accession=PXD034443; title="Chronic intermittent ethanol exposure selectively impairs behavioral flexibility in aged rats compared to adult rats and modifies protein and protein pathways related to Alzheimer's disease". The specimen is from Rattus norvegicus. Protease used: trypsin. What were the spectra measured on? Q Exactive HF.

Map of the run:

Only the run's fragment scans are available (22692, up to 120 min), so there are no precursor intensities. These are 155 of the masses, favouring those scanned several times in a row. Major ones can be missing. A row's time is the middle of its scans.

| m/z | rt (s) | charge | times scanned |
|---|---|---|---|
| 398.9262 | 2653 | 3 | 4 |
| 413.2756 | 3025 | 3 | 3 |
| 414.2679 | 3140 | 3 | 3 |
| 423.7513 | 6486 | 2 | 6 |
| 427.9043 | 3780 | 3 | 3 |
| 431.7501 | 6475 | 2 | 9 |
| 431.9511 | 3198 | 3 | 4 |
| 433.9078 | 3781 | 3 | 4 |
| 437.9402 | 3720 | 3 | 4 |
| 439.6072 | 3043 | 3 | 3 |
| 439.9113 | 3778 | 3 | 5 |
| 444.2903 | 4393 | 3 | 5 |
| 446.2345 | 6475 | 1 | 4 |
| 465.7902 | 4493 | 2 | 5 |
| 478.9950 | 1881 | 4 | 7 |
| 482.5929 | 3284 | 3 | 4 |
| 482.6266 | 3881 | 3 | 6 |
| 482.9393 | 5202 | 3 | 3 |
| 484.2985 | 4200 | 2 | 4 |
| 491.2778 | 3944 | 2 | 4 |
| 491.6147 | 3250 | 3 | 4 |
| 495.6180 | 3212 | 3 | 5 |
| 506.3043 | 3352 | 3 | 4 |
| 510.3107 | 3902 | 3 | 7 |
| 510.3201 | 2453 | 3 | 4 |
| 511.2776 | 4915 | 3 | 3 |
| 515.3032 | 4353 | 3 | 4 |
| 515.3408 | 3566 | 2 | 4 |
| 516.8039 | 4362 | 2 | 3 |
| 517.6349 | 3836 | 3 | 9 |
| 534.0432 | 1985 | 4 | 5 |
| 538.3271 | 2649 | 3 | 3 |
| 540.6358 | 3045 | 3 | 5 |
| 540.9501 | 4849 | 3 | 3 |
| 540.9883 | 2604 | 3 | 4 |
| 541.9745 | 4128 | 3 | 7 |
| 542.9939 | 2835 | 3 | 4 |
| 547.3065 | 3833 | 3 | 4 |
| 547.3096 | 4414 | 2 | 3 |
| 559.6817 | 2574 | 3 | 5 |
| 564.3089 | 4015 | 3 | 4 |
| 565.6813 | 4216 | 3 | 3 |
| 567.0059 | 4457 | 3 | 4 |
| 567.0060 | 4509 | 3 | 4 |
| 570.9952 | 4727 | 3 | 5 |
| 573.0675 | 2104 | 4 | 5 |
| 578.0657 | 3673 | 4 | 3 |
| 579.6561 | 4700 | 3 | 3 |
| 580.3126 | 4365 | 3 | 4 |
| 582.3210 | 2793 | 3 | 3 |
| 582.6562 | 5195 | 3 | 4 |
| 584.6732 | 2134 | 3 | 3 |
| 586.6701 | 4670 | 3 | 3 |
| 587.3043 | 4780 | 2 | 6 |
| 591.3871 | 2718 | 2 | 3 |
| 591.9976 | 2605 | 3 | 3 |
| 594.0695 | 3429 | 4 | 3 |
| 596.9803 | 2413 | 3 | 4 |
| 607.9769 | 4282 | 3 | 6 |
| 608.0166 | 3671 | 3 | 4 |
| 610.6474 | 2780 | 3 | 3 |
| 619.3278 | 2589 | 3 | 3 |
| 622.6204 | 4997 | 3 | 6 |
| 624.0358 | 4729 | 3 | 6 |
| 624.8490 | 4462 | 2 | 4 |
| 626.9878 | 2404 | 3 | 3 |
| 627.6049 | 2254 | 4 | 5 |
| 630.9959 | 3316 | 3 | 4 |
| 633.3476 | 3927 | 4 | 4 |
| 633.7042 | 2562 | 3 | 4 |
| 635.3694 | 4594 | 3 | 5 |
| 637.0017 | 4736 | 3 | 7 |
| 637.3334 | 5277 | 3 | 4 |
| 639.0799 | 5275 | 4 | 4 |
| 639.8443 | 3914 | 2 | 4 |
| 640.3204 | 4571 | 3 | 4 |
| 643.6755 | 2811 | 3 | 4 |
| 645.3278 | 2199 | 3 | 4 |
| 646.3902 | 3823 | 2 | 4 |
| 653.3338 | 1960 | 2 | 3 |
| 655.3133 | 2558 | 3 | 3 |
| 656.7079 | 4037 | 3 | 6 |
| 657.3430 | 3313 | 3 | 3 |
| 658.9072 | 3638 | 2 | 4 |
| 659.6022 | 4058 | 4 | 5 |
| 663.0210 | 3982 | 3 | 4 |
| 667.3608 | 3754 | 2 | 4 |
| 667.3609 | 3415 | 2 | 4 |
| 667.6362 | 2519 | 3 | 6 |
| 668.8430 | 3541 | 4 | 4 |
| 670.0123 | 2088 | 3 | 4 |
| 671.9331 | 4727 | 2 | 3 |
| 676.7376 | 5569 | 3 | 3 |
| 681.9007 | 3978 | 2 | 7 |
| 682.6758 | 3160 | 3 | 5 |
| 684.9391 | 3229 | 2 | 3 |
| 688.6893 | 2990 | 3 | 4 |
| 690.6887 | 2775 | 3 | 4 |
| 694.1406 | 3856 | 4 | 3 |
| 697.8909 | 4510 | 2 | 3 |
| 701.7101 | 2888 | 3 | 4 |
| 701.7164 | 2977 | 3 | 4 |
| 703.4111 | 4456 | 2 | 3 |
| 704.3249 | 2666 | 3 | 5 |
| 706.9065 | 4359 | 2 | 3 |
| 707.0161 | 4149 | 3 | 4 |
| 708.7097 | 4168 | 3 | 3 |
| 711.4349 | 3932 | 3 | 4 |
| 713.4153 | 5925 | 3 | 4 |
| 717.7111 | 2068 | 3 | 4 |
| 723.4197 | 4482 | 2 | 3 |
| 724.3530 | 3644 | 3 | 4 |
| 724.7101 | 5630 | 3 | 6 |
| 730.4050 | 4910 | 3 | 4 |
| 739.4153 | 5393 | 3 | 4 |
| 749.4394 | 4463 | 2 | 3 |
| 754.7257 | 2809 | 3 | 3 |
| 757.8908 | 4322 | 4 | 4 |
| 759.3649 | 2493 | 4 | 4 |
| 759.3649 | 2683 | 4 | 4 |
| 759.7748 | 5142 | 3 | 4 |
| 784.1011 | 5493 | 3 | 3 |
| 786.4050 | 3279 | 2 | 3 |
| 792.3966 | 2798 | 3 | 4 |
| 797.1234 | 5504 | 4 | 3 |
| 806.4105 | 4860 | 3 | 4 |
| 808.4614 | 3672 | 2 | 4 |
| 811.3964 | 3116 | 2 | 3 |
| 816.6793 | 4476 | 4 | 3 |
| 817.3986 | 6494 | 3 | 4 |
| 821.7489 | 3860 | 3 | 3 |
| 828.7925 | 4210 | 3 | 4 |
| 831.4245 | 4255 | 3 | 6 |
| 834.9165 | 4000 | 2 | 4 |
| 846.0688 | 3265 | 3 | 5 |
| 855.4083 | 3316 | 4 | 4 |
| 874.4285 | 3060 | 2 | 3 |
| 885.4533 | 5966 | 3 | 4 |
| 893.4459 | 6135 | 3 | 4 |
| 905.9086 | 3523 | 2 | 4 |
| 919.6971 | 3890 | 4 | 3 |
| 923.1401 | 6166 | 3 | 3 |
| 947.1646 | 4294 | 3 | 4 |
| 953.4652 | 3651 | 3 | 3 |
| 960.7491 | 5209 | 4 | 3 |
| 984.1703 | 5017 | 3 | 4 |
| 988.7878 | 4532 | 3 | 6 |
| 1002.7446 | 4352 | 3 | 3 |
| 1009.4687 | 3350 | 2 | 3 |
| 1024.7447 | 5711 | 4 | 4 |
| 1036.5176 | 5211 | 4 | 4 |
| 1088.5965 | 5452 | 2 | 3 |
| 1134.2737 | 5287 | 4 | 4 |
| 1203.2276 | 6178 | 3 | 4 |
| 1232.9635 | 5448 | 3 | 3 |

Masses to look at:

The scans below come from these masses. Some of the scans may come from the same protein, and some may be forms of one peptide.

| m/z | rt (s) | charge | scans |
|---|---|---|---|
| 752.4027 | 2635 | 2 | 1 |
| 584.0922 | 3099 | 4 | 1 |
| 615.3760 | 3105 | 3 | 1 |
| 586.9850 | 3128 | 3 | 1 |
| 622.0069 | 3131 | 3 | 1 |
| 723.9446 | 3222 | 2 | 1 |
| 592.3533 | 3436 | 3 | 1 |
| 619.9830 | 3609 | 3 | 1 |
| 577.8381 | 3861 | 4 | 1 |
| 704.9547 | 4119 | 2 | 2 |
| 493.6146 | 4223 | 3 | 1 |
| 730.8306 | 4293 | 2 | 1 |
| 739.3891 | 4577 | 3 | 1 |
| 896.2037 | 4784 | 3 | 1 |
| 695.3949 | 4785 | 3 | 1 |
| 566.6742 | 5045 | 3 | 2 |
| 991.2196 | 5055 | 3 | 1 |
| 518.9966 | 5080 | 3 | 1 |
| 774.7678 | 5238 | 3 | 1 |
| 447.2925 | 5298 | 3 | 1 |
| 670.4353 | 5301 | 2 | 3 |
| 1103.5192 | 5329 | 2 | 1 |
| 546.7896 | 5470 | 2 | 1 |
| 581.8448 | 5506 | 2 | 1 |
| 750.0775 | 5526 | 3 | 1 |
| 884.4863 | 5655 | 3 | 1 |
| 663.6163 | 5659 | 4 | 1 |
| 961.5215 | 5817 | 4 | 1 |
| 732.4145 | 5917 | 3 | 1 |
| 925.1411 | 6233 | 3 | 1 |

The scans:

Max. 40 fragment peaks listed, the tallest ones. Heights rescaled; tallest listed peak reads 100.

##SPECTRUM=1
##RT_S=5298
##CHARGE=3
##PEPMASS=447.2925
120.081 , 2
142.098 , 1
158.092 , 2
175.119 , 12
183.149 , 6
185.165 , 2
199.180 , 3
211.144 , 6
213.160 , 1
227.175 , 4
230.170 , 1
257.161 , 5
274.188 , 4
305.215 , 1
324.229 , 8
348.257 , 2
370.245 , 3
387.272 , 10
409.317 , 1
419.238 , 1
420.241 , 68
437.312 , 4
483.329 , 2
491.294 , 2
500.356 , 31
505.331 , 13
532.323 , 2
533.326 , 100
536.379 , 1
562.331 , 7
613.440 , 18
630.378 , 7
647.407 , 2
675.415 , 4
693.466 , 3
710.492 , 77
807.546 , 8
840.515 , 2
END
Proposed sequence: [TMTpro]-DLPPILLVR (99%)
From: Solute carrier family 12 member 2 (Slc12a2, E9PTX9)
Ions assigned: {"y(1)-NH3": 158.092, "y(1)": 175.119, "int(LP-CO)": 183.149, "int(LV-CO)": 185.165, "int(IL-CO)": 199.180, "int(LP)": 211.144, "int(LV)": 213.160, "int(IL)": 227.175, "y(2)-NH3": 257.161, "y(2)": 274.188, "whole tag": 305.215, "int(PIL)": 324.229, "y(3)-NH3": 370.245, "y(3)": 387.272, "b(1)": 420.241, "int(PILL)": 437.312, "y(4)-NH3": 483.329, "y(4)": 500.356, "a(2)": 505.331, "b(2)": 533.326, "int(PILLV)": 536.379, "y(5)": 613.440, "b(3)": 630.378, "y(6)-NH3": 693.466, "y(6)": 710.492, "y(7)": 807.546, "b(5)": 840.515}

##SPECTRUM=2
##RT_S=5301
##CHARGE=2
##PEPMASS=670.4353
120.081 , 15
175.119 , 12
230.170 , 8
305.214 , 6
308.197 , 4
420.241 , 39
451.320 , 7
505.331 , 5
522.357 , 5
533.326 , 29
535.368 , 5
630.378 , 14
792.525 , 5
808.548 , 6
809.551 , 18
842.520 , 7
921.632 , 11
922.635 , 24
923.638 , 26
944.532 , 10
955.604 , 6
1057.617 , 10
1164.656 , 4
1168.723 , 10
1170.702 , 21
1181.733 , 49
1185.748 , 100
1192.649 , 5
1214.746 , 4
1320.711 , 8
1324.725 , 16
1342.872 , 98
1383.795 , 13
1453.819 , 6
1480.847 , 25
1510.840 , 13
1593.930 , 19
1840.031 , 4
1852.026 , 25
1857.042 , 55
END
The same neutral mass as scan 1, at another charge and at about the same time. The peaks in common include scan 1's b(1), b(2), b(3) and y(1).
Proposed sequence: [TMTpro]-DLPPILLVR (90%)
From: Solute carrier family 12 member 2 (Slc12a2, E9PTX9)
Ions assigned: {"y(1)": 175.119, "whole tag": 305.214, "b(1)": 420.241, "a(2)": 505.331, "b(2)": 533.326, "b(3)": 630.378}

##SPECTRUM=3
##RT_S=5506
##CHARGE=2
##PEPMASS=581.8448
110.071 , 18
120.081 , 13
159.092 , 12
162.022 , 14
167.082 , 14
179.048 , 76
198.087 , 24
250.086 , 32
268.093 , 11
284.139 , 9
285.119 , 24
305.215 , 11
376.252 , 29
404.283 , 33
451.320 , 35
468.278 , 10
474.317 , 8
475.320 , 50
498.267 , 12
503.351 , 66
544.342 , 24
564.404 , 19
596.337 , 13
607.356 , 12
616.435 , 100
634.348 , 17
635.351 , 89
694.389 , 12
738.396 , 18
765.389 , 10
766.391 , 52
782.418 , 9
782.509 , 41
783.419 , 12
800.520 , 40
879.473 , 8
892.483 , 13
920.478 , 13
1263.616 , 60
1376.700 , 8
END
Proposed sequence: [TMTpro]-VVLPSLAC[Carbamidomethyl] (99%)
From: 1-phosphatidylinositol 4,5-bisphosphate phosphodiesterase beta-1 (Plcb1, P10687)
Ions assigned: {"y(1)": 179.048, "y(2)": 250.086, "whole tag": 305.215, "b(1)": 404.283, "b(2)": 503.351, "b(3)": 616.435, "b(5)-H2O": 782.509, "b(5)": 800.520}

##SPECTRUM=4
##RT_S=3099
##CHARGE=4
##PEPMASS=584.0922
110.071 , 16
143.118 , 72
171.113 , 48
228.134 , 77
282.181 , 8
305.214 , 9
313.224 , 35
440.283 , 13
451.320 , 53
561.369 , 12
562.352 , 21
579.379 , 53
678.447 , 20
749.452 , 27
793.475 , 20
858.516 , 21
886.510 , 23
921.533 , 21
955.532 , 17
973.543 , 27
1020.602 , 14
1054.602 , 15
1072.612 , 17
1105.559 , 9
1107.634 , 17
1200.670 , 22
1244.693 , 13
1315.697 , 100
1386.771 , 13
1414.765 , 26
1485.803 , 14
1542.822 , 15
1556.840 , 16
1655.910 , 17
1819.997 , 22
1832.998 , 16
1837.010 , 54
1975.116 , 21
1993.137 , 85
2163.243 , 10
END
Proposed sequence: [TMTpro]-VAGIPLAYHSVQDVQK[TMTpro] (99%)
From: ADP-ribosylhydrolase ARH3 (Adprs, F7FP45)
Ions assigned: {"immonium H": 110.071, "int(PLA)": 282.181, "whole tag": 305.214, "y(1)": 451.320, "y(2)-H2O": 561.369, "y(2)-NH3": 562.352, "y(2)": 579.379, "y(3)": 678.447, "y(4)": 793.475, "y(5)": 921.533, "y(6)": 1020.602, "y(7)": 1107.634, "y(8)": 1244.693, "b(13)": 1655.910}

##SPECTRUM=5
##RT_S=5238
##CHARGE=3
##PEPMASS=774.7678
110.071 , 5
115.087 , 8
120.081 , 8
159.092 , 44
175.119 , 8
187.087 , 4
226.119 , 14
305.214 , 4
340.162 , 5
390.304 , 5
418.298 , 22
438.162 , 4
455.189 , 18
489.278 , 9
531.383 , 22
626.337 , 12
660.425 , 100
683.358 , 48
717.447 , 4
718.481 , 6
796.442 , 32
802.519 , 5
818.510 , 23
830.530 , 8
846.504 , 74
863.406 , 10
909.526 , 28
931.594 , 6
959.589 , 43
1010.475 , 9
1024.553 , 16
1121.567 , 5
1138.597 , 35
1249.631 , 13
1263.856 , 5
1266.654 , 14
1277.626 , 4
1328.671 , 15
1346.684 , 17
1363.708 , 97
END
Proposed sequence: [TMTpro]-LIEWLPQNDLLGHSNIR (99%)
From: 2-hydroxyacylsphingosine 1-beta-galactosyltransferase (Ugt8, Q09426)
Ions assigned: {"immonium H": 110.071, "immonium W": 159.092, "y(1)": 175.119, "int(PQ)": 226.119, "whole tag": 305.214, "int(PQN)": 340.162, "a(1)": 390.304, "b(1)": 418.298, "int(PQND)": 455.189, "y(4)": 489.278, "b(2)": 531.383, "y(5)": 626.337, "b(3)": 660.425, "y(6)": 683.358, "y(7)": 796.442, "a(4)": 818.510, "b(4)": 846.504, "y(8)": 909.526, "a(5)": 931.594, "b(5)": 959.589, "y(9)": 1024.553, "y(10)-NH3": 1121.567, "y(10)": 1138.597, "y(11)-NH3": 1249.631, "y(11)": 1266.654, "y(12)-NH3": 1346.684, "y(12)": 1363.708}

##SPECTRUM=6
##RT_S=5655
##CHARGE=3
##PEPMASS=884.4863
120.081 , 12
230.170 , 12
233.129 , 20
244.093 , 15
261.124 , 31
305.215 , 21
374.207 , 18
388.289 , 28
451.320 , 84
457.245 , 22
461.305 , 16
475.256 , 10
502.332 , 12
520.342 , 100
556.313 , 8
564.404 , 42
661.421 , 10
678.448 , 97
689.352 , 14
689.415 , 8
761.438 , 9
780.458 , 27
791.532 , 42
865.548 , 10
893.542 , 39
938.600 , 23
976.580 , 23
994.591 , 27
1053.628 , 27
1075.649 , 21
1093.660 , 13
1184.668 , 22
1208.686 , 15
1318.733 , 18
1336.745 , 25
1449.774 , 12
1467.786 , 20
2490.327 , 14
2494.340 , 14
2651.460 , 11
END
Proposed sequence: SK[TMTpro]PYLTVDQMMDFINLK[TMTpro] (99%)
From: 1-phosphatidylinositol 4,5-bisphosphate phosphodiesterase beta-1 (Plcb1, P10687)
Ions assigned: {"immonium F": 120.081, "int(PY-CO)": 233.129, "int(DQ)": 244.093, "int(PY)": 261.124, "whole tag": 305.215, "int(PYL)": 374.207, "y(1)": 451.320, "int(PYLT)": 475.256, "b(2)-H2O": 502.332, "b(2)": 520.342, "y(2)": 564.404, "y(3)-NH3": 661.421, "y(3)": 678.448, "int(PYLTVD)": 689.352, "b(4)": 780.458, "y(4)": 791.532, "a(5)": 865.548, "b(5)": 893.542, "y(5)": 938.600, "b(6)-H2O": 976.580, "b(6)": 994.591, "y(6)": 1053.628, "b(7)-H2O": 1075.649, "b(7)": 1093.660, "y(7)": 1184.668, "b(8)": 1208.686, "b(9)-H2O": 1318.733, "b(9)": 1336.745, "b(10)-H2O": 1449.774, "b(10)": 1467.786, "precursor": 2651.460}

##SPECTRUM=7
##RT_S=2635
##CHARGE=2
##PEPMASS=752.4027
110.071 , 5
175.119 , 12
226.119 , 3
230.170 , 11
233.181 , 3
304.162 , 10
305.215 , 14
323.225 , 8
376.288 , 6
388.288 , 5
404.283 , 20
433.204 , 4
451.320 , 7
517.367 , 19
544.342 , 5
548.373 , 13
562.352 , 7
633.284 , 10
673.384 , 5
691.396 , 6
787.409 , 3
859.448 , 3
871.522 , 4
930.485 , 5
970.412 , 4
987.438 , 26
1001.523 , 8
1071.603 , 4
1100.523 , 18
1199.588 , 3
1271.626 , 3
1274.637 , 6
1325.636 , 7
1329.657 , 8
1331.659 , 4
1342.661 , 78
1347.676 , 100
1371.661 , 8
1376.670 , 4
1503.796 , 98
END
Proposed sequence: [TMTpro]-VLPQEAEEER (99%)
From: StAR-related lipid transfer protein 3 (Stard3, A0A9K3Y7H2)
Ions assigned: {"y(1)": 175.119, "y(2)": 304.162, "whole tag": 305.215, "a(1)": 376.288, "b(1)": 404.283, "y(3)": 433.204, "b(2)": 517.367, "y(5)": 633.284, "b(5)": 871.522, "y(8)-NH3": 970.412, "y(8)": 987.438, "b(7)": 1071.603, "y(9)": 1100.523, "precursor": 1503.796}

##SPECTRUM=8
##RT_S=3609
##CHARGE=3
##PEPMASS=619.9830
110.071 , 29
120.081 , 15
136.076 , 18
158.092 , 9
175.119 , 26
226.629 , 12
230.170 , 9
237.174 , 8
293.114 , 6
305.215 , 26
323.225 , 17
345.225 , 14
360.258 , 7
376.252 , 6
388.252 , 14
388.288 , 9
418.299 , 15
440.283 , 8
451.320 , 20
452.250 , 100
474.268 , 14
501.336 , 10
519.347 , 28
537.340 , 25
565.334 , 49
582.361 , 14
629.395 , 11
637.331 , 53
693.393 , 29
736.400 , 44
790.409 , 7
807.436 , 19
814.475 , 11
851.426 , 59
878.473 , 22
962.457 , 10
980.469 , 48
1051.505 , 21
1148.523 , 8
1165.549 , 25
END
Proposed sequence: [TMTpro]-M[Oxidation]IQNAEDVYEAVR (99%)
From: Serine protease HTRA2, mitochondrial (Htra2, F7FLZ6)
Ions assigned: {"immonium Y": 136.076, "y(1)-NH3": 158.092, "y(1)": 175.119, "int(YE)": 293.114, "whole tag": 305.215, "y(3)": 345.225, "b(1)": 452.250, "y(4)": 474.268, "b(2)-CH4SO": 501.336, "a(2)": 537.340, "b(2)": 565.334, "b(3)-CH4SO": 629.395, "y(5)": 637.331, "b(3)": 693.393, "y(6)": 736.400, "b(4)-NH3": 790.409, "b(4)": 807.436, "b(5)-CH4SO": 814.475, "y(7)": 851.426, "b(5)": 878.473, "y(8)-H2O": 962.457, "y(8)": 980.469, "y(9)": 1051.505, "y(10)-NH3": 1148.523, "y(10)": 1165.549}

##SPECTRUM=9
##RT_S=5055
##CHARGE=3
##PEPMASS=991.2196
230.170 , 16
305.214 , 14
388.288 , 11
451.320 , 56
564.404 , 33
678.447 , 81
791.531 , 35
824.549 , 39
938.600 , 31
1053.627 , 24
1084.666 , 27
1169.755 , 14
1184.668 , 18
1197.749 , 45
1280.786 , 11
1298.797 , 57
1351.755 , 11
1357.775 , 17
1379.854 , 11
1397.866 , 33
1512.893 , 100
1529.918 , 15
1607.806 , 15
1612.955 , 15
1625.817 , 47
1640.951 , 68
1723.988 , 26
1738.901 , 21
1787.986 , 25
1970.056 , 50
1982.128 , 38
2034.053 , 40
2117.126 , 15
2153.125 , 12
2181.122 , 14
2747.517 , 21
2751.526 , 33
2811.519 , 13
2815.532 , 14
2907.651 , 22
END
Compared with scan 6, the neutral mass is about 320.20 Da heavier. Recurring here: that scan's y(1), y(2), y(3), y(4), y(5), y(6) and y(7). Shifted by that mass: that scan's b(10) to 1787.986.
Proposed sequence: [TMTpro]-SK[TMTpro]PYLTVDQM[Oxidation]MDFINLK[TMTpro] (98%)
From: 1-phosphatidylinositol 4,5-bisphosphate phosphodiesterase beta-1 (Plcb1, P10687)
Ions assigned: {"whole tag": 305.214, "y(1)": 451.320, "y(2)": 564.404, "y(3)": 678.447, "y(4)": 791.531, "b(2)": 824.549, "y(5)": 938.600, "y(6)": 1053.627, "b(4)": 1084.666, "a(5)": 1169.755, "y(7)": 1184.668, "b(5)": 1197.749, "b(6)-H2O": 1280.786, "b(6)": 1298.797, "b(7)-H2O": 1379.854, "b(7)": 1397.866, "b(8)": 1512.893, "a(9)": 1612.955, "b(9)": 1640.951, "b(10)-CH4SO": 1723.988, "b(10)": 1787.986, "b(12)-CH4SO": 1970.056, "b(12)": 2034.053, "b(13)-CH4SO": 2117.126, "a(13)": 2153.125, "b(13)": 2181.122}

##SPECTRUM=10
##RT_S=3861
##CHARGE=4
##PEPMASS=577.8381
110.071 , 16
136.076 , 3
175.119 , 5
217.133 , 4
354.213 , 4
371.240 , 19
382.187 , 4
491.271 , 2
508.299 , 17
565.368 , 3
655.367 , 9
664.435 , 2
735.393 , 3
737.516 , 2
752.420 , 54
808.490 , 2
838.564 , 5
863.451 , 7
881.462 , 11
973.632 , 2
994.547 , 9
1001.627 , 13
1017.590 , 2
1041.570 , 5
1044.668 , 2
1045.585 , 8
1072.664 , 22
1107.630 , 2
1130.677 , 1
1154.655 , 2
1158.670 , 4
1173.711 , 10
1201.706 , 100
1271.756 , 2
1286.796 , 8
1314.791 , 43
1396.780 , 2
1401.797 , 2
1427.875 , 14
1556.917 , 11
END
Proposed sequence: [TMTpro]-K[TMTpro]TYAEILEPFHPVR (99%)
From: NADH dehydrogenase [ubiquinone] 1 subunit C2 (Ndufc2, A6I691)
Ions assigned: {"immonium H": 110.071, "immonium Y": 136.076, "y(1)": 175.119, "y(3)-NH3": 354.213, "y(3)": 371.240, "int(PFH)": 382.187, "y(4)-NH3": 491.271, "y(4)": 508.299, "y(5)": 655.367, "y(6)-NH3": 735.393, "b(1)": 737.516, "y(6)": 752.420, "b(2)": 838.564, "y(7)-H2O": 863.451, "y(7)": 881.462, "a(3)": 973.632, "y(8)": 994.547, "b(3)": 1001.627, "a(4)": 1044.668, "b(4)": 1072.664, "y(9)": 1107.630, "a(5)": 1173.711, "b(5)": 1201.706, "a(6)": 1286.796, "b(6)": 1314.791, "b(7)": 1427.875, "b(8)": 1556.917}

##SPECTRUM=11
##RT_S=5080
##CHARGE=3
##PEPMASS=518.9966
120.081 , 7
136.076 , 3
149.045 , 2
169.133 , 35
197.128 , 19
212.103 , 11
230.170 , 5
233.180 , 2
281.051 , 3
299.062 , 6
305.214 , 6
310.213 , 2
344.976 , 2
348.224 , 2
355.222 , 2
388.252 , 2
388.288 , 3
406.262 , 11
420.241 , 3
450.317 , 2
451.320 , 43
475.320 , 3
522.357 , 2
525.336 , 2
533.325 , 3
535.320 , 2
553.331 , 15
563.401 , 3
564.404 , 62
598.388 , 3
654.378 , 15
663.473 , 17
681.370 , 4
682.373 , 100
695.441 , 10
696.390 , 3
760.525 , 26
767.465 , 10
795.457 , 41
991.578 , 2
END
Proposed sequence: [TMTpro]-TFEIPVIK[TMTpro] (99%)
From: RNA helicase (Rig1, A0A8I6GKW7)
Ions assigned: {"immonium F": 120.081, "int(PV-CO)": 169.133, "int(PV)": 197.128, "whole tag": 305.214, "int(IPV)": 310.213, "b(1)": 406.262, "y(1)": 451.320, "a(2)": 525.336, "b(2)-H2O": 535.320, "b(2)": 553.331, "y(2)": 564.404, "a(3)": 654.378, "y(3)": 663.473, "b(3)": 682.373, "y(4)": 760.525, "a(4)": 767.465, "b(4)": 795.457, "b(6)": 991.578}

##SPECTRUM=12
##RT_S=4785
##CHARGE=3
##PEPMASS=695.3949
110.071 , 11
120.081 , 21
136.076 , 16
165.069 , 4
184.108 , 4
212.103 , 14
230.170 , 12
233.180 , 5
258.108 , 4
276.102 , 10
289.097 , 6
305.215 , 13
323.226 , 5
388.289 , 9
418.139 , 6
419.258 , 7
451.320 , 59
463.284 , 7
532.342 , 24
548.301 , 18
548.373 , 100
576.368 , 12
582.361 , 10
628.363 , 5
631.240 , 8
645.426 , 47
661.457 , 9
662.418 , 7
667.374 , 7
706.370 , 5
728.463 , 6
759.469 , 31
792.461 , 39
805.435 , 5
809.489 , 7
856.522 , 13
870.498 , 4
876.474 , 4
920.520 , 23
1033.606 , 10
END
Proposed sequence: [TMTpro]-NILM[Oxidation]QLYEPNPK[TMTpro] (99%)
From: SPARC-like protein 1 (Sparcl1, P24054)
Ions assigned: {"immonium Y": 136.076, "int(PN-CO)": 184.108, "int(PN)": 212.103, "int(M[Oxidation]Q)": 276.102, "whole tag": 305.215, "b(1)": 419.258, "y(1)": 451.320, "b(2)": 532.342, "y(2)": 548.373, "b(3)": 645.426, "y(3)": 662.418, "b(4)-CH4SO": 728.463, "y(4)": 759.469, "b(4)": 792.461, "b(5)-CH4SO": 856.522, "y(5)-H2O": 870.498, "b(5)": 920.520, "b(6)": 1033.606}

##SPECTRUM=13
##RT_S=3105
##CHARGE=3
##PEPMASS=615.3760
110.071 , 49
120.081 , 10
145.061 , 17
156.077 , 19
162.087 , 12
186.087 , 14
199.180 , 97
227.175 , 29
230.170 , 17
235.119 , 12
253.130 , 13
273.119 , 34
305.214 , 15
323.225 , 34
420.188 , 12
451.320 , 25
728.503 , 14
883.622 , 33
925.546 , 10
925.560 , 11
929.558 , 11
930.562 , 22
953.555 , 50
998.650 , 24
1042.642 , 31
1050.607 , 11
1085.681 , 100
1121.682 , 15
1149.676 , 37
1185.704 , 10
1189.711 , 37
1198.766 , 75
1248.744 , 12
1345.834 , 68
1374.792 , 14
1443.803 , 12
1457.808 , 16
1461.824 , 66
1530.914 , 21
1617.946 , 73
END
Proposed sequence: IISGQFLSDK[TMTpro]K[TMTpro] (99%)
From: 1-phosphatidylinositol 4,5-bisphosphate phosphodiesterase beta-1 (Plcb1, P10687)
Ions assigned: {"immonium F": 120.081, "int(SG)": 145.061, "int(GQ)": 186.087, "a(2)": 199.180, "b(2)": 227.175, "int(SGQ)": 273.119, "whole tag": 305.214, "int(SGQF)": 420.188, "y(1)": 451.320, "y(2)": 883.622, "y(3)": 998.650, "y(4)": 1085.681, "y(5)": 1198.766, "y(6)": 1345.834, "y(8)": 1530.914, "y(9)": 1617.946}

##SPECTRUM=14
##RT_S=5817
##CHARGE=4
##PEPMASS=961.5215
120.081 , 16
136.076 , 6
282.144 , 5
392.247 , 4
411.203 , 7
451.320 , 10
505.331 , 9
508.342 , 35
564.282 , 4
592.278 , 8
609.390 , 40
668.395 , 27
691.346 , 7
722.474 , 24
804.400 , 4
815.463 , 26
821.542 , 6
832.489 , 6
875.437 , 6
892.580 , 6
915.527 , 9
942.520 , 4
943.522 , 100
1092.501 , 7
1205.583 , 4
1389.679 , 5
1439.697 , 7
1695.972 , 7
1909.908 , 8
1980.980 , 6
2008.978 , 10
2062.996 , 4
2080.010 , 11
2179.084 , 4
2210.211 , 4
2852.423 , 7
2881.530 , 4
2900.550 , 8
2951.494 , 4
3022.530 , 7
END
Proposed sequence: [TMTpro]-SIYFQPPSFYVSAQDLPHIENGGVAVLTGK[TMTpro] (90%)
From: Apoptosis-inducing factor 1, mitochondrial (Aifm1, Q9JM53)
Ions assigned: {"immonium F": 120.081, "immonium Y": 136.076, "int(PPS)": 282.144, "b(1)": 392.247, "y(1)": 451.320, "b(2)": 505.331, "y(2)": 508.342, "int(PPSFY)": 592.278, "y(3)": 609.390, "b(3)": 668.395, "int(PPSFYV)": 691.346, "y(4)": 722.474, "b(4)": 815.463, "y(5)": 821.542, "y(6)": 892.580, "a(5)": 915.527, "b(5)": 943.522, "b(22)-NH3^2": 1389.679, "y(14)": 1695.972, "y(19)": 2210.211, "b(23)": 2852.423, "y(25)": 2900.550, "b(24)": 2951.494, "b(25)": 3022.530}

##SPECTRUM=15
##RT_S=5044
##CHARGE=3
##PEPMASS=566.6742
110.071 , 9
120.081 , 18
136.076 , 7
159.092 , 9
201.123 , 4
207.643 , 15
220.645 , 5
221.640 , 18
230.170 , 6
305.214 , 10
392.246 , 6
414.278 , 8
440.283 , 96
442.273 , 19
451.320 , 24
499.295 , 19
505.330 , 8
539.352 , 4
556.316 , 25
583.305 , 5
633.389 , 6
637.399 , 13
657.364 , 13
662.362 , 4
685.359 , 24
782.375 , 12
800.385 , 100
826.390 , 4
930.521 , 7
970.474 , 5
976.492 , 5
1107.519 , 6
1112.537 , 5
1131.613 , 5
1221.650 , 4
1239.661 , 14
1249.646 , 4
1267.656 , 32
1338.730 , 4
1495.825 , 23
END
Proposed sequence: [TMTpro]-SLQDISLWK[TMTpro] (90%)
From: Tubulin-specific chaperone E (Tbce, Q5FVQ9)
Ions assigned: {"immonium W": 159.092, "whole tag": 305.214, "b(1)": 392.246, "y(1)": 451.320, "b(2)": 505.330, "b(3)": 633.389, "y(2)": 637.399, "b(6)-H2O": 930.521}

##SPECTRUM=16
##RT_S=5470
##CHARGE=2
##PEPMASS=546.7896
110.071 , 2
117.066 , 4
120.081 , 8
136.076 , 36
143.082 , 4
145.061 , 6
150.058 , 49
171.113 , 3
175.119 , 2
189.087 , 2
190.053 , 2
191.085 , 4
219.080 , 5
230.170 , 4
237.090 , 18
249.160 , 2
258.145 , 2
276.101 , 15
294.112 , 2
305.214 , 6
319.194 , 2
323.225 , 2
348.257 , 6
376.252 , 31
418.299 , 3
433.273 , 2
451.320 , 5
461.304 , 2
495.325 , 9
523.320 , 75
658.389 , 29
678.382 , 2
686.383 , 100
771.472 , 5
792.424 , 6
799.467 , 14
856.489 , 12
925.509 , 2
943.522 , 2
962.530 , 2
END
Proposed sequence: [TMTpro]-AFYLGSM (99%)
From: Ankyrin repeat and sterile alpha motif domain-containing protein 1B (Anks1b, P0C6S7)
Ions assigned: {"int(GS-CO)": 117.066, "immonium F": 120.081, "immonium Y": 136.076, "int(GS)": 145.061, "y(1)": 150.058, "int(LG)": 171.113, "y(2)-H2O": 219.080, "y(2)": 237.090, "int(LGS)": 258.145, "y(3)-H2O": 276.101, "y(3)": 294.112, "whole tag": 305.214, "a(1)": 348.257, "b(1)": 376.252, "a(2)": 495.325, "b(2)": 523.320, "a(3)": 658.389, "b(3)": 686.383, "a(4)": 771.472, "b(4)": 799.467, "b(5)": 856.489, "b(6)-H2O": 925.509, "b(6)": 943.522}

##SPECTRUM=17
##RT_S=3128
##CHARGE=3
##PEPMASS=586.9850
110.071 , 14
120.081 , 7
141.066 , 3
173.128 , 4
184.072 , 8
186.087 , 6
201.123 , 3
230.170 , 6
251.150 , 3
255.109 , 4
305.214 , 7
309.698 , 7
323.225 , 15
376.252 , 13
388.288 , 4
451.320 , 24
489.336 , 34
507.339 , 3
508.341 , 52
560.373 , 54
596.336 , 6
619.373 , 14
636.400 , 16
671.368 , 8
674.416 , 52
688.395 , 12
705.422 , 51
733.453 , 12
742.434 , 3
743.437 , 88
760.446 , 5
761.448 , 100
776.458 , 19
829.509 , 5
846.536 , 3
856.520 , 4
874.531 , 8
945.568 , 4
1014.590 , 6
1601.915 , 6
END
Proposed sequence: [TMTpro]-YGAPEDEELK[TMTpro] (60%); anything else (40%)
From: Tubulin-specific chaperone E (Tbce, Q5FVQ9), if the peptide is right
Ions assigned: {"whole tag": 305.214, "y(1)": 451.320, "b(3)": 596.336}

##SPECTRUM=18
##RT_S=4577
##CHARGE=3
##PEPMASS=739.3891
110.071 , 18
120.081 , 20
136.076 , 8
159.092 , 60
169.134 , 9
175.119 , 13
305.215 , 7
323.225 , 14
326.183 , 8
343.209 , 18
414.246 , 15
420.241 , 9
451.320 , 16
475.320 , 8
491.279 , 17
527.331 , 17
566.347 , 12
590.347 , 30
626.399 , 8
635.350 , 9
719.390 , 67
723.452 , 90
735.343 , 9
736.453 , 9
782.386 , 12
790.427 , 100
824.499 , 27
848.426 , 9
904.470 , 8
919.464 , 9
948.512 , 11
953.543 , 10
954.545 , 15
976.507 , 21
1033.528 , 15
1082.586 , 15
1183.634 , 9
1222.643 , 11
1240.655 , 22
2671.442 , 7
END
Proposed sequence: [TMTpro]-DAVEAWGTEETPVLAPAR (99%)
From: Biogenesis of lysosome-related organelles complex 1 subunit 3 (Bloc1s3, D4A3V6)
Ions assigned: {"immonium W": 159.092, "y(1)": 175.119, "whole tag": 305.215, "y(3)-NH3": 326.183, "y(3)": 343.209, "y(4)": 414.246, "b(1)": 420.241, "b(2)": 491.279, "y(5)": 527.331, "b(3)": 590.347, "y(6)": 626.399, "b(4)": 719.390, "y(7)": 723.452, "b(5)": 790.427, "y(8)": 824.499, "a(6)": 948.512, "y(9)": 953.543, "b(6)": 976.507, "b(7)": 1033.528, "y(10)": 1082.586, "y(11)": 1183.634, "y(12)-H2O": 1222.643, "y(12)": 1240.655}

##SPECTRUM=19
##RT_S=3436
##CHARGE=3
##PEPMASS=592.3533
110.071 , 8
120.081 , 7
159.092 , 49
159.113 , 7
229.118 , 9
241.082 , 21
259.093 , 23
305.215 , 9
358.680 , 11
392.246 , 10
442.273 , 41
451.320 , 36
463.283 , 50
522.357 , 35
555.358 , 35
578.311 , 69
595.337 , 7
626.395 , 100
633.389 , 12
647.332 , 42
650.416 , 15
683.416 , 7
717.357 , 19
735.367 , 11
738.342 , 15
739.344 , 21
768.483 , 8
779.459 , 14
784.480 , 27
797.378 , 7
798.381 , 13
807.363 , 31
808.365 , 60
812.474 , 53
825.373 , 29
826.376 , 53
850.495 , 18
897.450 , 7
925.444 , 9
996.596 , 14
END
Proposed sequence: [TMTpro]-HIAWLAEQAK[TMTpro] (99%)
From: Beta-2-syntrophin (Sntb2, D3ZMX6)
Ions assigned: {"immonium H": 110.071, "immonium W": 159.092, "whole tag": 305.215, "b(1)": 442.273, "y(1)": 451.320, "b(5)^2": 463.283, "y(2)": 522.357, "b(2)": 555.358, "b(3)": 626.395, "y(3)-NH3": 633.389, "y(3)": 650.416, "y(4)": 779.459, "a(4)": 784.480, "b(4)": 812.474, "y(5)": 850.495, "b(6)": 996.596}

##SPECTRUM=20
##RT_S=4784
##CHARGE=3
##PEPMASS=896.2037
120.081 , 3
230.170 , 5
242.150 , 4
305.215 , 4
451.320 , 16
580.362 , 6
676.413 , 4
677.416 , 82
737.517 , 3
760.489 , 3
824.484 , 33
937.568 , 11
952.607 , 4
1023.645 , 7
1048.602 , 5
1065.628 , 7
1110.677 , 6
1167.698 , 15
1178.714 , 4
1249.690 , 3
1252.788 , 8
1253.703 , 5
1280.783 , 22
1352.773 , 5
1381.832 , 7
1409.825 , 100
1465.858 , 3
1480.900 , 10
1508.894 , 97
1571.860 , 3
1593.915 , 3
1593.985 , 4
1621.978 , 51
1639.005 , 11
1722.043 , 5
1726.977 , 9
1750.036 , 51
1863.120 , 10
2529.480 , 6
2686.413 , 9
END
Proposed sequence: [TMTpro]-K[TMTpro]SQASGIEVIQLFPEK[TMTpro] (99%)
From: Apoptosis-inducing factor 1, mitochondrial (Aifm1, Q9JM53)
Ions assigned: {"immonium F": 120.081, "int(IQ)": 242.150, "whole tag": 305.215, "y(1)": 451.320, "y(2)": 580.362, "y(3)": 677.416, "b(1)": 737.517, "y(4)": 824.484, "y(5)": 937.568, "b(3)": 952.607, "b(4)": 1023.645, "y(6)-NH3": 1048.602, "y(6)": 1065.628, "b(5)": 1110.677, "b(6)": 1167.698, "y(7)": 1178.714, "a(7)": 1252.788, "b(7)": 1280.783, "a(8)": 1381.832, "b(8)": 1409.825, "a(9)": 1480.900, "b(9)": 1508.894, "a(10)": 1593.985, "b(10)": 1621.978, "a(11)": 1722.043, "b(11)": 1750.036, "b(12)": 1863.120}

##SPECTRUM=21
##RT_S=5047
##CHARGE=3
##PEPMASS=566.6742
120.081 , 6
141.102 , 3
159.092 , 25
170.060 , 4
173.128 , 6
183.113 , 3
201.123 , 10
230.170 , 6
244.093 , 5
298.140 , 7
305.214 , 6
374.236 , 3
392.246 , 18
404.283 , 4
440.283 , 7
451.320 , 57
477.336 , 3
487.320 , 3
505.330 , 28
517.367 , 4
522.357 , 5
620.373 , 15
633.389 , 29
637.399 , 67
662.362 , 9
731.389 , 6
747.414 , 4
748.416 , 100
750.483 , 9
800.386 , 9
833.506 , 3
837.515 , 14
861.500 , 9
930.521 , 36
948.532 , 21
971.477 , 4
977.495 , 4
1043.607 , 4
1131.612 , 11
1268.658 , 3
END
Same precursor as scan 15 and at about the same time. Shared peaks include that scan's b(1), b(2), b(3), y(1) and y(2).
Proposed sequence: [TMTpro]-SLQDISLWK[TMTpro] (99%)
From: Tubulin-specific chaperone E (Tbce, Q5FVQ9)
Ions assigned: {"immonium W": 159.092, "int(IS-CO)": 173.128, "int(IS-H2O)": 183.113, "int(IS)": 201.123, "int(QD)": 244.093, "whole tag": 305.214, "b(1)": 392.246, "y(1)": 451.320, "a(2)": 477.336, "b(2)-H2O": 487.320, "b(2)": 505.330, "y(2)-NH3": 620.373, "b(3)": 633.389, "y(2)": 637.399, "b(4)-NH3": 731.389, "b(4)": 748.416, "y(3)": 750.483, "a(5)": 833.506, "y(4)": 837.515, "b(5)": 861.500, "b(6)-H2O": 930.521, "b(6)": 948.532, "b(7)-H2O": 1043.607}

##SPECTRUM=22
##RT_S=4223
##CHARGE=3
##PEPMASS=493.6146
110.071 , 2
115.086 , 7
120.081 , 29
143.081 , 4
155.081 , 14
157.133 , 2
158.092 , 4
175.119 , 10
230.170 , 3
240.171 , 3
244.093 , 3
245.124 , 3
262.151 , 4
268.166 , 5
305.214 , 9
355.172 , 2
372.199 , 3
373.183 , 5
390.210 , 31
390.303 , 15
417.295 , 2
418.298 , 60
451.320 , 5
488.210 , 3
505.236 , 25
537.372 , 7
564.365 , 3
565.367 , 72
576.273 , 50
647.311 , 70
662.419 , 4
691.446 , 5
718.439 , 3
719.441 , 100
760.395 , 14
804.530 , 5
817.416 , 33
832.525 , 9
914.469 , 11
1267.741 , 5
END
Proposed sequence: [TMTpro]-IFPGLAADQSR (99%)
From: Beta-2-syntrophin (Sntb2, D3ZMX6)
Ions assigned: {"int(AA-CO)": 115.086, "immonium F": 120.081, "int(AA)": 143.081, "int(PG)": 155.081, "y(1)-NH3": 158.092, "y(1)": 175.119, "int(DQ)": 244.093, "y(2)-NH3": 245.124, "y(2)": 262.151, "int(PGL)": 268.166, "whole tag": 305.214, "y(3)-H2O": 372.199, "y(3)-NH3": 373.183, "y(3)": 390.210, "a(1)": 390.303, "b(1)": 418.298, "y(4)-NH3": 488.210, "y(4)": 505.236, "a(2)": 537.372, "b(2)": 565.367, "y(5)": 576.273, "y(6)": 647.311, "b(3)": 662.419, "a(4)": 691.446, "b(4)": 719.441, "y(7)": 760.395, "a(5)": 804.530, "y(8)": 817.416, "b(5)": 832.525, "y(9)": 914.469}

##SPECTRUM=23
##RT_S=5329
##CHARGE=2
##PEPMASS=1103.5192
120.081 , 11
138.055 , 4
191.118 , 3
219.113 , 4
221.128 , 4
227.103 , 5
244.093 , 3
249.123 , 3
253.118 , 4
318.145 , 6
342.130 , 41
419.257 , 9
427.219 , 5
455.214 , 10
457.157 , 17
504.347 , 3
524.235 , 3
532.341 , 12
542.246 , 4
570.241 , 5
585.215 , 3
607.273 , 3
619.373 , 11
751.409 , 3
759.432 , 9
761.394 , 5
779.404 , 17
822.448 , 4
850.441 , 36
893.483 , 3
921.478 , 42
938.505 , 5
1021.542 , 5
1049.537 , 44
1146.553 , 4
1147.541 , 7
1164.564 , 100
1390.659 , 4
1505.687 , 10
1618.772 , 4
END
Proposed sequence: [TMTpro]-NISC[Carbamidomethyl]AAQDPEDLSTFAY (99%)
From: Ankyrin repeat and sterile alpha motif domain-containing protein 1B (Anks1b, P0C6S7)
Ions assigned: {"immonium F": 120.081, "int(FA-CO)": 191.118, "int(FA)": 219.113, "int(TF-CO)": 221.128, "int(PE)": 227.103, "int(QD)": 244.093, "int(TF)": 249.123, "y(2)": 253.118, "int(DPE)": 342.130, "b(1)": 419.257, "int(PEDL)": 455.214, "int(DPED)": 457.157, "a(2)": 504.347, "b(2)": 532.341, "int(PEDLS)": 542.246, "b(3)": 619.373, "a(4)": 751.409, "b(4)-H2O": 761.394, "b(4)": 779.404, "a(5)": 822.448, "b(5)": 850.441, "a(6)": 893.483, "b(6)": 921.478, "a(7)": 1021.542, "b(7)": 1049.537, "b(8)-H2O": 1146.553, "b(8)-NH3": 1147.541, "b(8)": 1164.564, "b(10)": 1390.659, "b(11)": 1505.687, "b(12)": 1618.772}

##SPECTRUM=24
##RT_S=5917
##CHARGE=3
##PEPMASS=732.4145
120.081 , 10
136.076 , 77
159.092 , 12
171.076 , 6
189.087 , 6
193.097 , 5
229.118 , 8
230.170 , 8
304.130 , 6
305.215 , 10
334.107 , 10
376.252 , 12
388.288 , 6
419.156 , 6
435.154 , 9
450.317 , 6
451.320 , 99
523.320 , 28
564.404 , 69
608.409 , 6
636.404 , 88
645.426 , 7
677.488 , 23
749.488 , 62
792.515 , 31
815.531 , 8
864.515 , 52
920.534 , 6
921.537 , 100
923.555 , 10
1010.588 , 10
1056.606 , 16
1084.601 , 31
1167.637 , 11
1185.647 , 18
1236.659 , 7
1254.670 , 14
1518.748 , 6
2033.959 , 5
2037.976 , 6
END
Proposed sequence: [TMTpro]-AFLIN[Deamidated]GYTSMDLLK[TMTpro] (99%)
From: Ankyrin repeat and sterile alpha motif domain-containing protein 1B (Anks1b, P0C6S7)
Ions assigned: {"immonium F": 120.081, "immonium Y": 136.076, "int(TS-H2O)": 171.076, "int(TS)": 189.087, "int(IN[Deamidated])": 229.118, "whole tag": 305.215, "int(SMD)": 334.107, "b(1)": 376.252, "int(TSMD)": 435.154, "y(1)": 451.320, "b(2)": 523.320, "y(2)": 564.404, "a(3)": 608.409, "b(3)": 636.404, "y(3)": 677.488, "b(4)": 749.488, "y(4)": 792.515, "b(5)": 864.515, "b(6)": 921.537, "y(5)": 923.555, "y(6)": 1010.588, "a(7)": 1056.606, "b(7)": 1084.601, "b(8)-H2O": 1167.637, "b(8)": 1185.647, "b(9)-H2O": 1254.670, "b(11)": 1518.748}

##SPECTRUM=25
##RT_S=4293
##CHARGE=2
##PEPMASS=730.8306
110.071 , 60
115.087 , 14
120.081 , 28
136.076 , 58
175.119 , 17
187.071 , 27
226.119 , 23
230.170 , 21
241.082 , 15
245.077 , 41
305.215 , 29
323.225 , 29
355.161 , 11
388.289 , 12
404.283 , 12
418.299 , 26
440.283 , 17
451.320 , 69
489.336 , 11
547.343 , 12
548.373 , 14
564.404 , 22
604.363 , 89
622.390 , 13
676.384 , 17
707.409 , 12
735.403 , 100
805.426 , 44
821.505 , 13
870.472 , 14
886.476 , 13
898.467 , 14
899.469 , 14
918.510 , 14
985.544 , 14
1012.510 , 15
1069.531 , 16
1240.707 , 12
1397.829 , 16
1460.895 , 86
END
Proposed sequence: [TMTpro]-LADMYGGGEED (99%)
From: Cadherin-1 (Cdh1, Q9R0T4)
Ions assigned: {"immonium Y": 136.076, "y(2)-H2O": 245.077, "whole tag": 305.215, "b(1)": 418.299, "b(2)": 489.336, "b(3)": 604.363, "a(4)": 707.409, "b(4)": 735.403, "a(5)": 870.472, "b(5)": 898.467, "b(5) iso1": 899.469, "b(7)": 1012.510, "b(8)": 1069.531}

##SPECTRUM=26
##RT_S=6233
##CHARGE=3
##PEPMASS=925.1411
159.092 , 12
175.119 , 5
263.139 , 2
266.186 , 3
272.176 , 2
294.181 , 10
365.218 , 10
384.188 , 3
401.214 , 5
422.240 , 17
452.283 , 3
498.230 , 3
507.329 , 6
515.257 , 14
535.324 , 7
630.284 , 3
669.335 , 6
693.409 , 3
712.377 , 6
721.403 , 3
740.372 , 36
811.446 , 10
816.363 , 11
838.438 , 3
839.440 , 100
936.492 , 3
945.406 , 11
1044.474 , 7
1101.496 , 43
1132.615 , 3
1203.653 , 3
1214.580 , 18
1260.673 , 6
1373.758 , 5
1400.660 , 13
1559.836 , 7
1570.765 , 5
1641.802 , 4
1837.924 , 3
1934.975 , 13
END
Proposed sequence: [TMTpro]-FC[Carbamidomethyl]GAVPPVAGLWLGVEWDNPER (99%)
From: Tubulin-specific chaperone E (Tbce, Q5FVQ9)
Ions assigned: {"immonium W": 159.092, "y(1)": 175.119, "int(VPP)": 294.181, "int(AVPP)": 365.218, "y(3)-NH3": 384.188, "y(3)": 401.214, "int(PPVAG)": 422.240, "b(1)": 452.283, "y(4)-NH3": 498.230, "y(4)": 515.257, "int(PPVAGL)": 535.324, "y(5)": 630.284, "b(3)": 669.335, "a(4)": 712.377, "b(4)": 740.372, "a(5)": 811.446, "y(6)": 816.363, "b(5)": 839.440, "b(6)": 936.492, "y(7)": 945.406, "y(8)": 1044.474, "y(9)": 1101.496, "b(8)": 1132.615, "b(9)": 1203.653, "y(10)": 1214.580, "b(10)": 1260.673, "b(11)": 1373.758, "y(11)": 1400.660, "b(12)": 1559.836, "y(13)": 1570.765, "y(14)": 1641.802, "y(16)": 1837.924, "y(17)": 1934.975}

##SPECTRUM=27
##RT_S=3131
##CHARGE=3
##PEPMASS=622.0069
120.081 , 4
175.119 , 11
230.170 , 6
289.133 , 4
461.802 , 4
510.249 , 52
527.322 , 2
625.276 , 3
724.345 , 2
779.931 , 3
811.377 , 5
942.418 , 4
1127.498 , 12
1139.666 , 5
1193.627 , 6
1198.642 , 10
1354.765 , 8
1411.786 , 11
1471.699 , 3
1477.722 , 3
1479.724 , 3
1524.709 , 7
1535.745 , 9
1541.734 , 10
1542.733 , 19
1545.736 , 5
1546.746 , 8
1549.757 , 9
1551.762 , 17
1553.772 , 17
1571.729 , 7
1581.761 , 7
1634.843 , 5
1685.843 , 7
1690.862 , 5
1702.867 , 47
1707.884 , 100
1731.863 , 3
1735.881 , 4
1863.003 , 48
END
Proposed sequence: [TMTpro]-K[TMTpro]GQMSVDGFMR (99%)
From: 1-phosphatidylinositol 4,5-bisphosphate phosphodiesterase beta-1 (Plcb1, P10687)
Ions assigned: {"immonium F": 120.081, "y(1)": 175.119, "y(2)-NH3": 289.133, "b(3)^2": 461.802, "y(4)": 510.249, "b(4)^2": 527.322, "y(5)": 625.276, "y(6)": 724.345, "b(9)^2": 779.931, "y(7)": 811.377, "y(8)": 942.418, "y(10)": 1127.498, "b(7)": 1354.765, "b(8)": 1411.786}

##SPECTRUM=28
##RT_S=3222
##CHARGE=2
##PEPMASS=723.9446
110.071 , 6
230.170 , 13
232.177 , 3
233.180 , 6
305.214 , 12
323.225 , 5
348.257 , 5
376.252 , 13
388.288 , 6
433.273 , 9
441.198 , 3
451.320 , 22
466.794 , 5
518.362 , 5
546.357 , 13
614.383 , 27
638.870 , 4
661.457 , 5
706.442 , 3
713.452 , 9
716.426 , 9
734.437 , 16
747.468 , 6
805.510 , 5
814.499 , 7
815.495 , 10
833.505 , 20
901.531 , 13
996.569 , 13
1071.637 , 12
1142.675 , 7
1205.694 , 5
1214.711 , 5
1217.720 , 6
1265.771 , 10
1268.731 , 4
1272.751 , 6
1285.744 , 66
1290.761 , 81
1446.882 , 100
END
Proposed sequence: [TMTpro]-AGLSTVYK[TMTpro] (99%)
From: Leucine-rich repeat LGI family, member 2 (Lgi2, B5DF14)
Ions assigned: {"whole tag": 305.214, "a(1)": 348.257, "b(1)": 376.252, "b(2)": 433.273, "y(1)": 451.320, "a(3)": 518.362, "b(3)": 546.357, "y(2)": 614.383, "a(5)": 706.442, "y(3)": 713.452, "b(5)-H2O": 716.426, "b(5)": 734.437, "a(6)": 805.510, "y(4)": 814.499, "b(6)-H2O": 815.495, "b(6)": 833.505, "y(5)": 901.531, "b(7)": 996.569, "y(7)": 1071.637, "precursor": 1446.882}

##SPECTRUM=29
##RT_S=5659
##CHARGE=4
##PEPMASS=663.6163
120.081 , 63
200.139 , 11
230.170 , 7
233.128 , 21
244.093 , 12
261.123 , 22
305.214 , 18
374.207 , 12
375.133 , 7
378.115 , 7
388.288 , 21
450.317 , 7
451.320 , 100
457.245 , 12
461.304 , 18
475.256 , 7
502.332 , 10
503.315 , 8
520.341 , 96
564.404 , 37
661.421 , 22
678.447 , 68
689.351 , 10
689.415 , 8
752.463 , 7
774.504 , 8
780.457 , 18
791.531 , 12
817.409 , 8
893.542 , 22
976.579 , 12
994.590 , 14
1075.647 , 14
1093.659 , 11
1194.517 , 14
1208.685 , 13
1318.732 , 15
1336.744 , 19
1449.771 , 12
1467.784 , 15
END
Same neutral mass as scan 6, at another charge and at about the same time. Recurring here: scan 6's b(7), b(8), b(9), b(10), y(1), y(2), y(3) and y(4).
Proposed sequence: SK[TMTpro]PYLTVDQMMDFINLK[TMTpro] (99%)
From: 1-phosphatidylinositol 4,5-bisphosphate phosphodiesterase beta-1 (Plcb1, P10687)
Ions assigned: {"immonium F": 120.081, "int(PY-CO)": 233.128, "int(DQ)": 244.093, "int(PY)": 261.123, "whole tag": 305.214, "int(PYL)": 374.207, "int(DQM)": 375.133, "int(MMD)": 378.115, "y(1)": 451.320, "int(PYLT)": 475.256, "b(2)-H2O": 502.332, "b(2)-NH3": 503.315, "b(2)": 520.341, "y(2)": 564.404, "y(3)-NH3": 661.421, "y(3)": 678.447, "int(PYLTVD)": 689.351, "a(4)": 752.463, "y(4)-NH3": 774.504, "b(4)": 780.457, "y(4)": 791.531, "b(5)": 893.542, "b(6)-H2O": 976.579, "b(6)": 994.590, "b(7)-H2O": 1075.647, "b(7)": 1093.659, "b(8)": 1208.685, "b(9)-H2O": 1318.732, "b(9)": 1336.744, "b(10)-H2O": 1449.771, "b(10)": 1467.784}

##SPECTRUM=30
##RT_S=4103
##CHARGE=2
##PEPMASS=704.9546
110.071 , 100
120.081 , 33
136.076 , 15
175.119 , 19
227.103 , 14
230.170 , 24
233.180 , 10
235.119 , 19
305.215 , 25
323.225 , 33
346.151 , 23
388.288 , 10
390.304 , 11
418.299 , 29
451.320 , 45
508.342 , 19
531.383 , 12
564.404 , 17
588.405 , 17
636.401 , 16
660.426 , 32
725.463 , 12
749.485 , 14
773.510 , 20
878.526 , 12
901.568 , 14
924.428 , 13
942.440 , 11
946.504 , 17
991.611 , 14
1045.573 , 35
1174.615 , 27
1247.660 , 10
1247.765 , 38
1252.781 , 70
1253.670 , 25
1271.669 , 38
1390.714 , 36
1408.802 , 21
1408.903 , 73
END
Proposed sequence: [TMTpro]-LLEIQGK[TMTpro] (95%)
From: General transcription factor IIIC subunit 4 (Gtf3c4, A0A8I6AGY8)
Ions assigned: {"whole tag": 305.215, "a(1)": 390.304, "b(1)": 418.299, "y(1)": 451.320, "y(2)": 508.342, "b(2)": 531.383, "y(3)": 636.401, "b(3)": 660.426, "y(4)": 749.485, "b(4)": 773.510, "y(5)": 878.526, "b(5)": 901.568, "y(6)": 991.611, "precursor": 1408.903}

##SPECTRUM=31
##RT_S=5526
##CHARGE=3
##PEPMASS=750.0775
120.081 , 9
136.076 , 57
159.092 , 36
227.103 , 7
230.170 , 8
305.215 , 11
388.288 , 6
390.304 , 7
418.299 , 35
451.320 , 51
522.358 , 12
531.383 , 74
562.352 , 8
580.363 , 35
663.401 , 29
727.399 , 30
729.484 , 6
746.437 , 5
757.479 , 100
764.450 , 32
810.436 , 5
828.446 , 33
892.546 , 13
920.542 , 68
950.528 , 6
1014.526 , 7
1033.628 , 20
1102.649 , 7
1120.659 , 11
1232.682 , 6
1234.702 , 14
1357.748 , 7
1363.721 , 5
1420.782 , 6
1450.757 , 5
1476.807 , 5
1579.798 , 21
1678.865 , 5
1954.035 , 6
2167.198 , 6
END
Proposed sequence: [TMTpro]-ILPEYLSNWTM[Oxidation]EK[TMTpro] (99%)
From: Apoptosis-inducing factor 1, mitochondrial (Aifm1, Q9JM53)
Ions assigned: {"immonium Y": 136.076, "immonium W": 159.092, "int(PE)": 227.103, "whole tag": 305.215, "a(1)": 390.304, "b(1)": 418.299, "y(1)": 451.320, "b(2)": 531.383, "y(2)-H2O": 562.352, "y(2)": 580.363, "y(3)-CH4SO": 663.401, "y(3)": 727.399, "a(4)": 729.484, "b(4)": 757.479, "y(4)-CH4SO": 764.450, "y(4)-H2O": 810.436, "y(4)": 828.446, "a(5)": 892.546, "b(5)": 920.542, "y(5)-CH4SO": 950.528, "y(5)": 1014.526, "b(6)": 1033.628, "b(7)-H2O": 1102.649, "b(7)": 1120.659, "b(8)": 1234.702, "b(9)": 1420.782}

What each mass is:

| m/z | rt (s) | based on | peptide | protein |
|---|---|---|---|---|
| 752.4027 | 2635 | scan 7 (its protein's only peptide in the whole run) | [TMTpro]-VLPQEAEEER | Stard3 (rests on one peptide) |
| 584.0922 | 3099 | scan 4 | [TMTpro]-VAGIPLAYHSVQDVQK[TMTpro] | Adprs |
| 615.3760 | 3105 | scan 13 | IISGQFLSDK[TMTpro]K[TMTpro] | Plcb1 |
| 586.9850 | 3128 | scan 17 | [TMTpro]-YGAPEDEELK[TMTpro] (uncertain) | Tbce, if the peptide is right |
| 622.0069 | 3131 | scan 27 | [TMTpro]-K[TMTpro]GQMSVDGFMR | Plcb1 |
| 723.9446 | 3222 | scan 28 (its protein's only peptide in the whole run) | [TMTpro]-AGLSTVYK[TMTpro] | Lgi2 (rests on one peptide) |
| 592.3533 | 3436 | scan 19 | [TMTpro]-HIAWLAEQAK[TMTpro] | Sntb2 |
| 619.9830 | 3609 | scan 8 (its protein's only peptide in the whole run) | [TMTpro]-M[Oxidation]IQNAEDVYEAVR | Htra2 (rests on one peptide) |
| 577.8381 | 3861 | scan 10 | [TMTpro]-K[TMTpro]TYAEILEPFHPVR | Ndufc2 |
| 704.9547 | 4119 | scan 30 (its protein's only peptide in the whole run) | [TMTpro]-LLEIQGK[TMTpro] | Gtf3c4 (rests on one peptide) |
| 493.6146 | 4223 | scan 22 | [TMTpro]-IFPGLAADQSR | Sntb2 |
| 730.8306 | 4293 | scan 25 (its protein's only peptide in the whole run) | [TMTpro]-LADMYGGGEED | Cdh1 (rests on one peptide) |
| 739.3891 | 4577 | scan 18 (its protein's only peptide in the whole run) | [TMTpro]-DAVEAWGTEETPVLAPAR | Bloc1s3 (rests on one peptide) |
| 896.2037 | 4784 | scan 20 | [TMTpro]-K[TMTpro]SQASGIEVIQLFPEK[TMTpro] | Aifm1 |
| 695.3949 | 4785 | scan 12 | [TMTpro]-NILM[Oxidation]QLYEPNPK[TMTpro] | Sparcl1 |
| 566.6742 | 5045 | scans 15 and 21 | [TMTpro]-SLQDISLWK[TMTpro] | Tbce |
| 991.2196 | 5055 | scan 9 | [TMTpro]-SK[TMTpro]PYLTVDQM[Oxidation]MDFINLK[TMTpro] | Plcb1 |
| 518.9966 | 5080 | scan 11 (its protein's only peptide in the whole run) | [TMTpro]-TFEIPVIK[TMTpro] | Rig1 (rests on one peptide) |
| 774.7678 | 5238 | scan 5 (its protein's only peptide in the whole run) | [TMTpro]-LIEWLPQNDLLGHSNIR | Ugt8 (rests on one peptide) |
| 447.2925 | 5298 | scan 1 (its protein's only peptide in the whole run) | [TMTpro]-DLPPILLVR | Slc12a2 (rests on one peptide) |
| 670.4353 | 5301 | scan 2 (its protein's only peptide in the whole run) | [TMTpro]-DLPPILLVR | Slc12a2 (rests on one peptide) |
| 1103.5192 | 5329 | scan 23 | [TMTpro]-NISC[Carbamidomethyl]AAQDPEDLSTFAY | Anks1b |
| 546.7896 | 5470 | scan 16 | [TMTpro]-AFYLGSM | Anks1b |
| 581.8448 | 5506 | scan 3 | [TMTpro]-VVLPSLAC[Carbamidomethyl] | Plcb1 |
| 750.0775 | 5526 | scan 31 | [TMTpro]-ILPEYLSNWTM[Oxidation]EK[TMTpro] | Aifm1 |
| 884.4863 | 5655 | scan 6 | SK[TMTpro]PYLTVDQMMDFINLK[TMTpro] | Plcb1 |
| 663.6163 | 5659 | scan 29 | SK[TMTpro]PYLTVDQMMDFINLK[TMTpro] | Plcb1 |
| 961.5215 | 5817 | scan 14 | [TMTpro]-SIYFQPPSFYVSAQDLPHIENGGVAVLTGK[TMTpro] | Aifm1 |
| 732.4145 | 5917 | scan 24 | [TMTpro]-AFLIN[Deamidated]GYTSMDLLK[TMTpro] | Anks1b |
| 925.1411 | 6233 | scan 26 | [TMTpro]-FC[Carbamidomethyl]GAVPPVAGLWLGVEWDNPER | Tbce |

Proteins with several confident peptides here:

- Scans 3, 6, 9, 13, 27 and 29: 4 peptides of 1-phosphatidylinositol 4,5-bisphosphate phosphodiesterase beta-1 (Plcb1, P10687). These scans cover residues 236-252, 287-297, 682-692 and 737-744 of its 1216 residues.
- Scans 14, 20 and 31: 3 peptides of Apoptosis-inducing factor 1, mitochondrial (Aifm1, Q9JM53). These scans cover residues 201-230, 321-336 and 342-354 of its 612 residues.
- Scans 15, 21 and 26: 2 peptides of Tubulin-specific chaperone E (Tbce, Q5FVQ9). These scans cover residues 25-46 and 128-136 of its 524 residues. Scan 17 may belong here too.
- Scans 16, 23 and 24: 3 peptides of Ankyrin repeat and sterile alpha motif domain-containing protein 1B (Anks1b, P0C6S7). These scans cover residues 904-917, 1064-1070 and 1132-1148 of its 1260 residues.
- Scans 19 and 22: 2 peptides of Beta-2-syntrophin (Sntb2, D3ZMX6). These scans cover residues 170-180 and 353-362 of its 565 residues.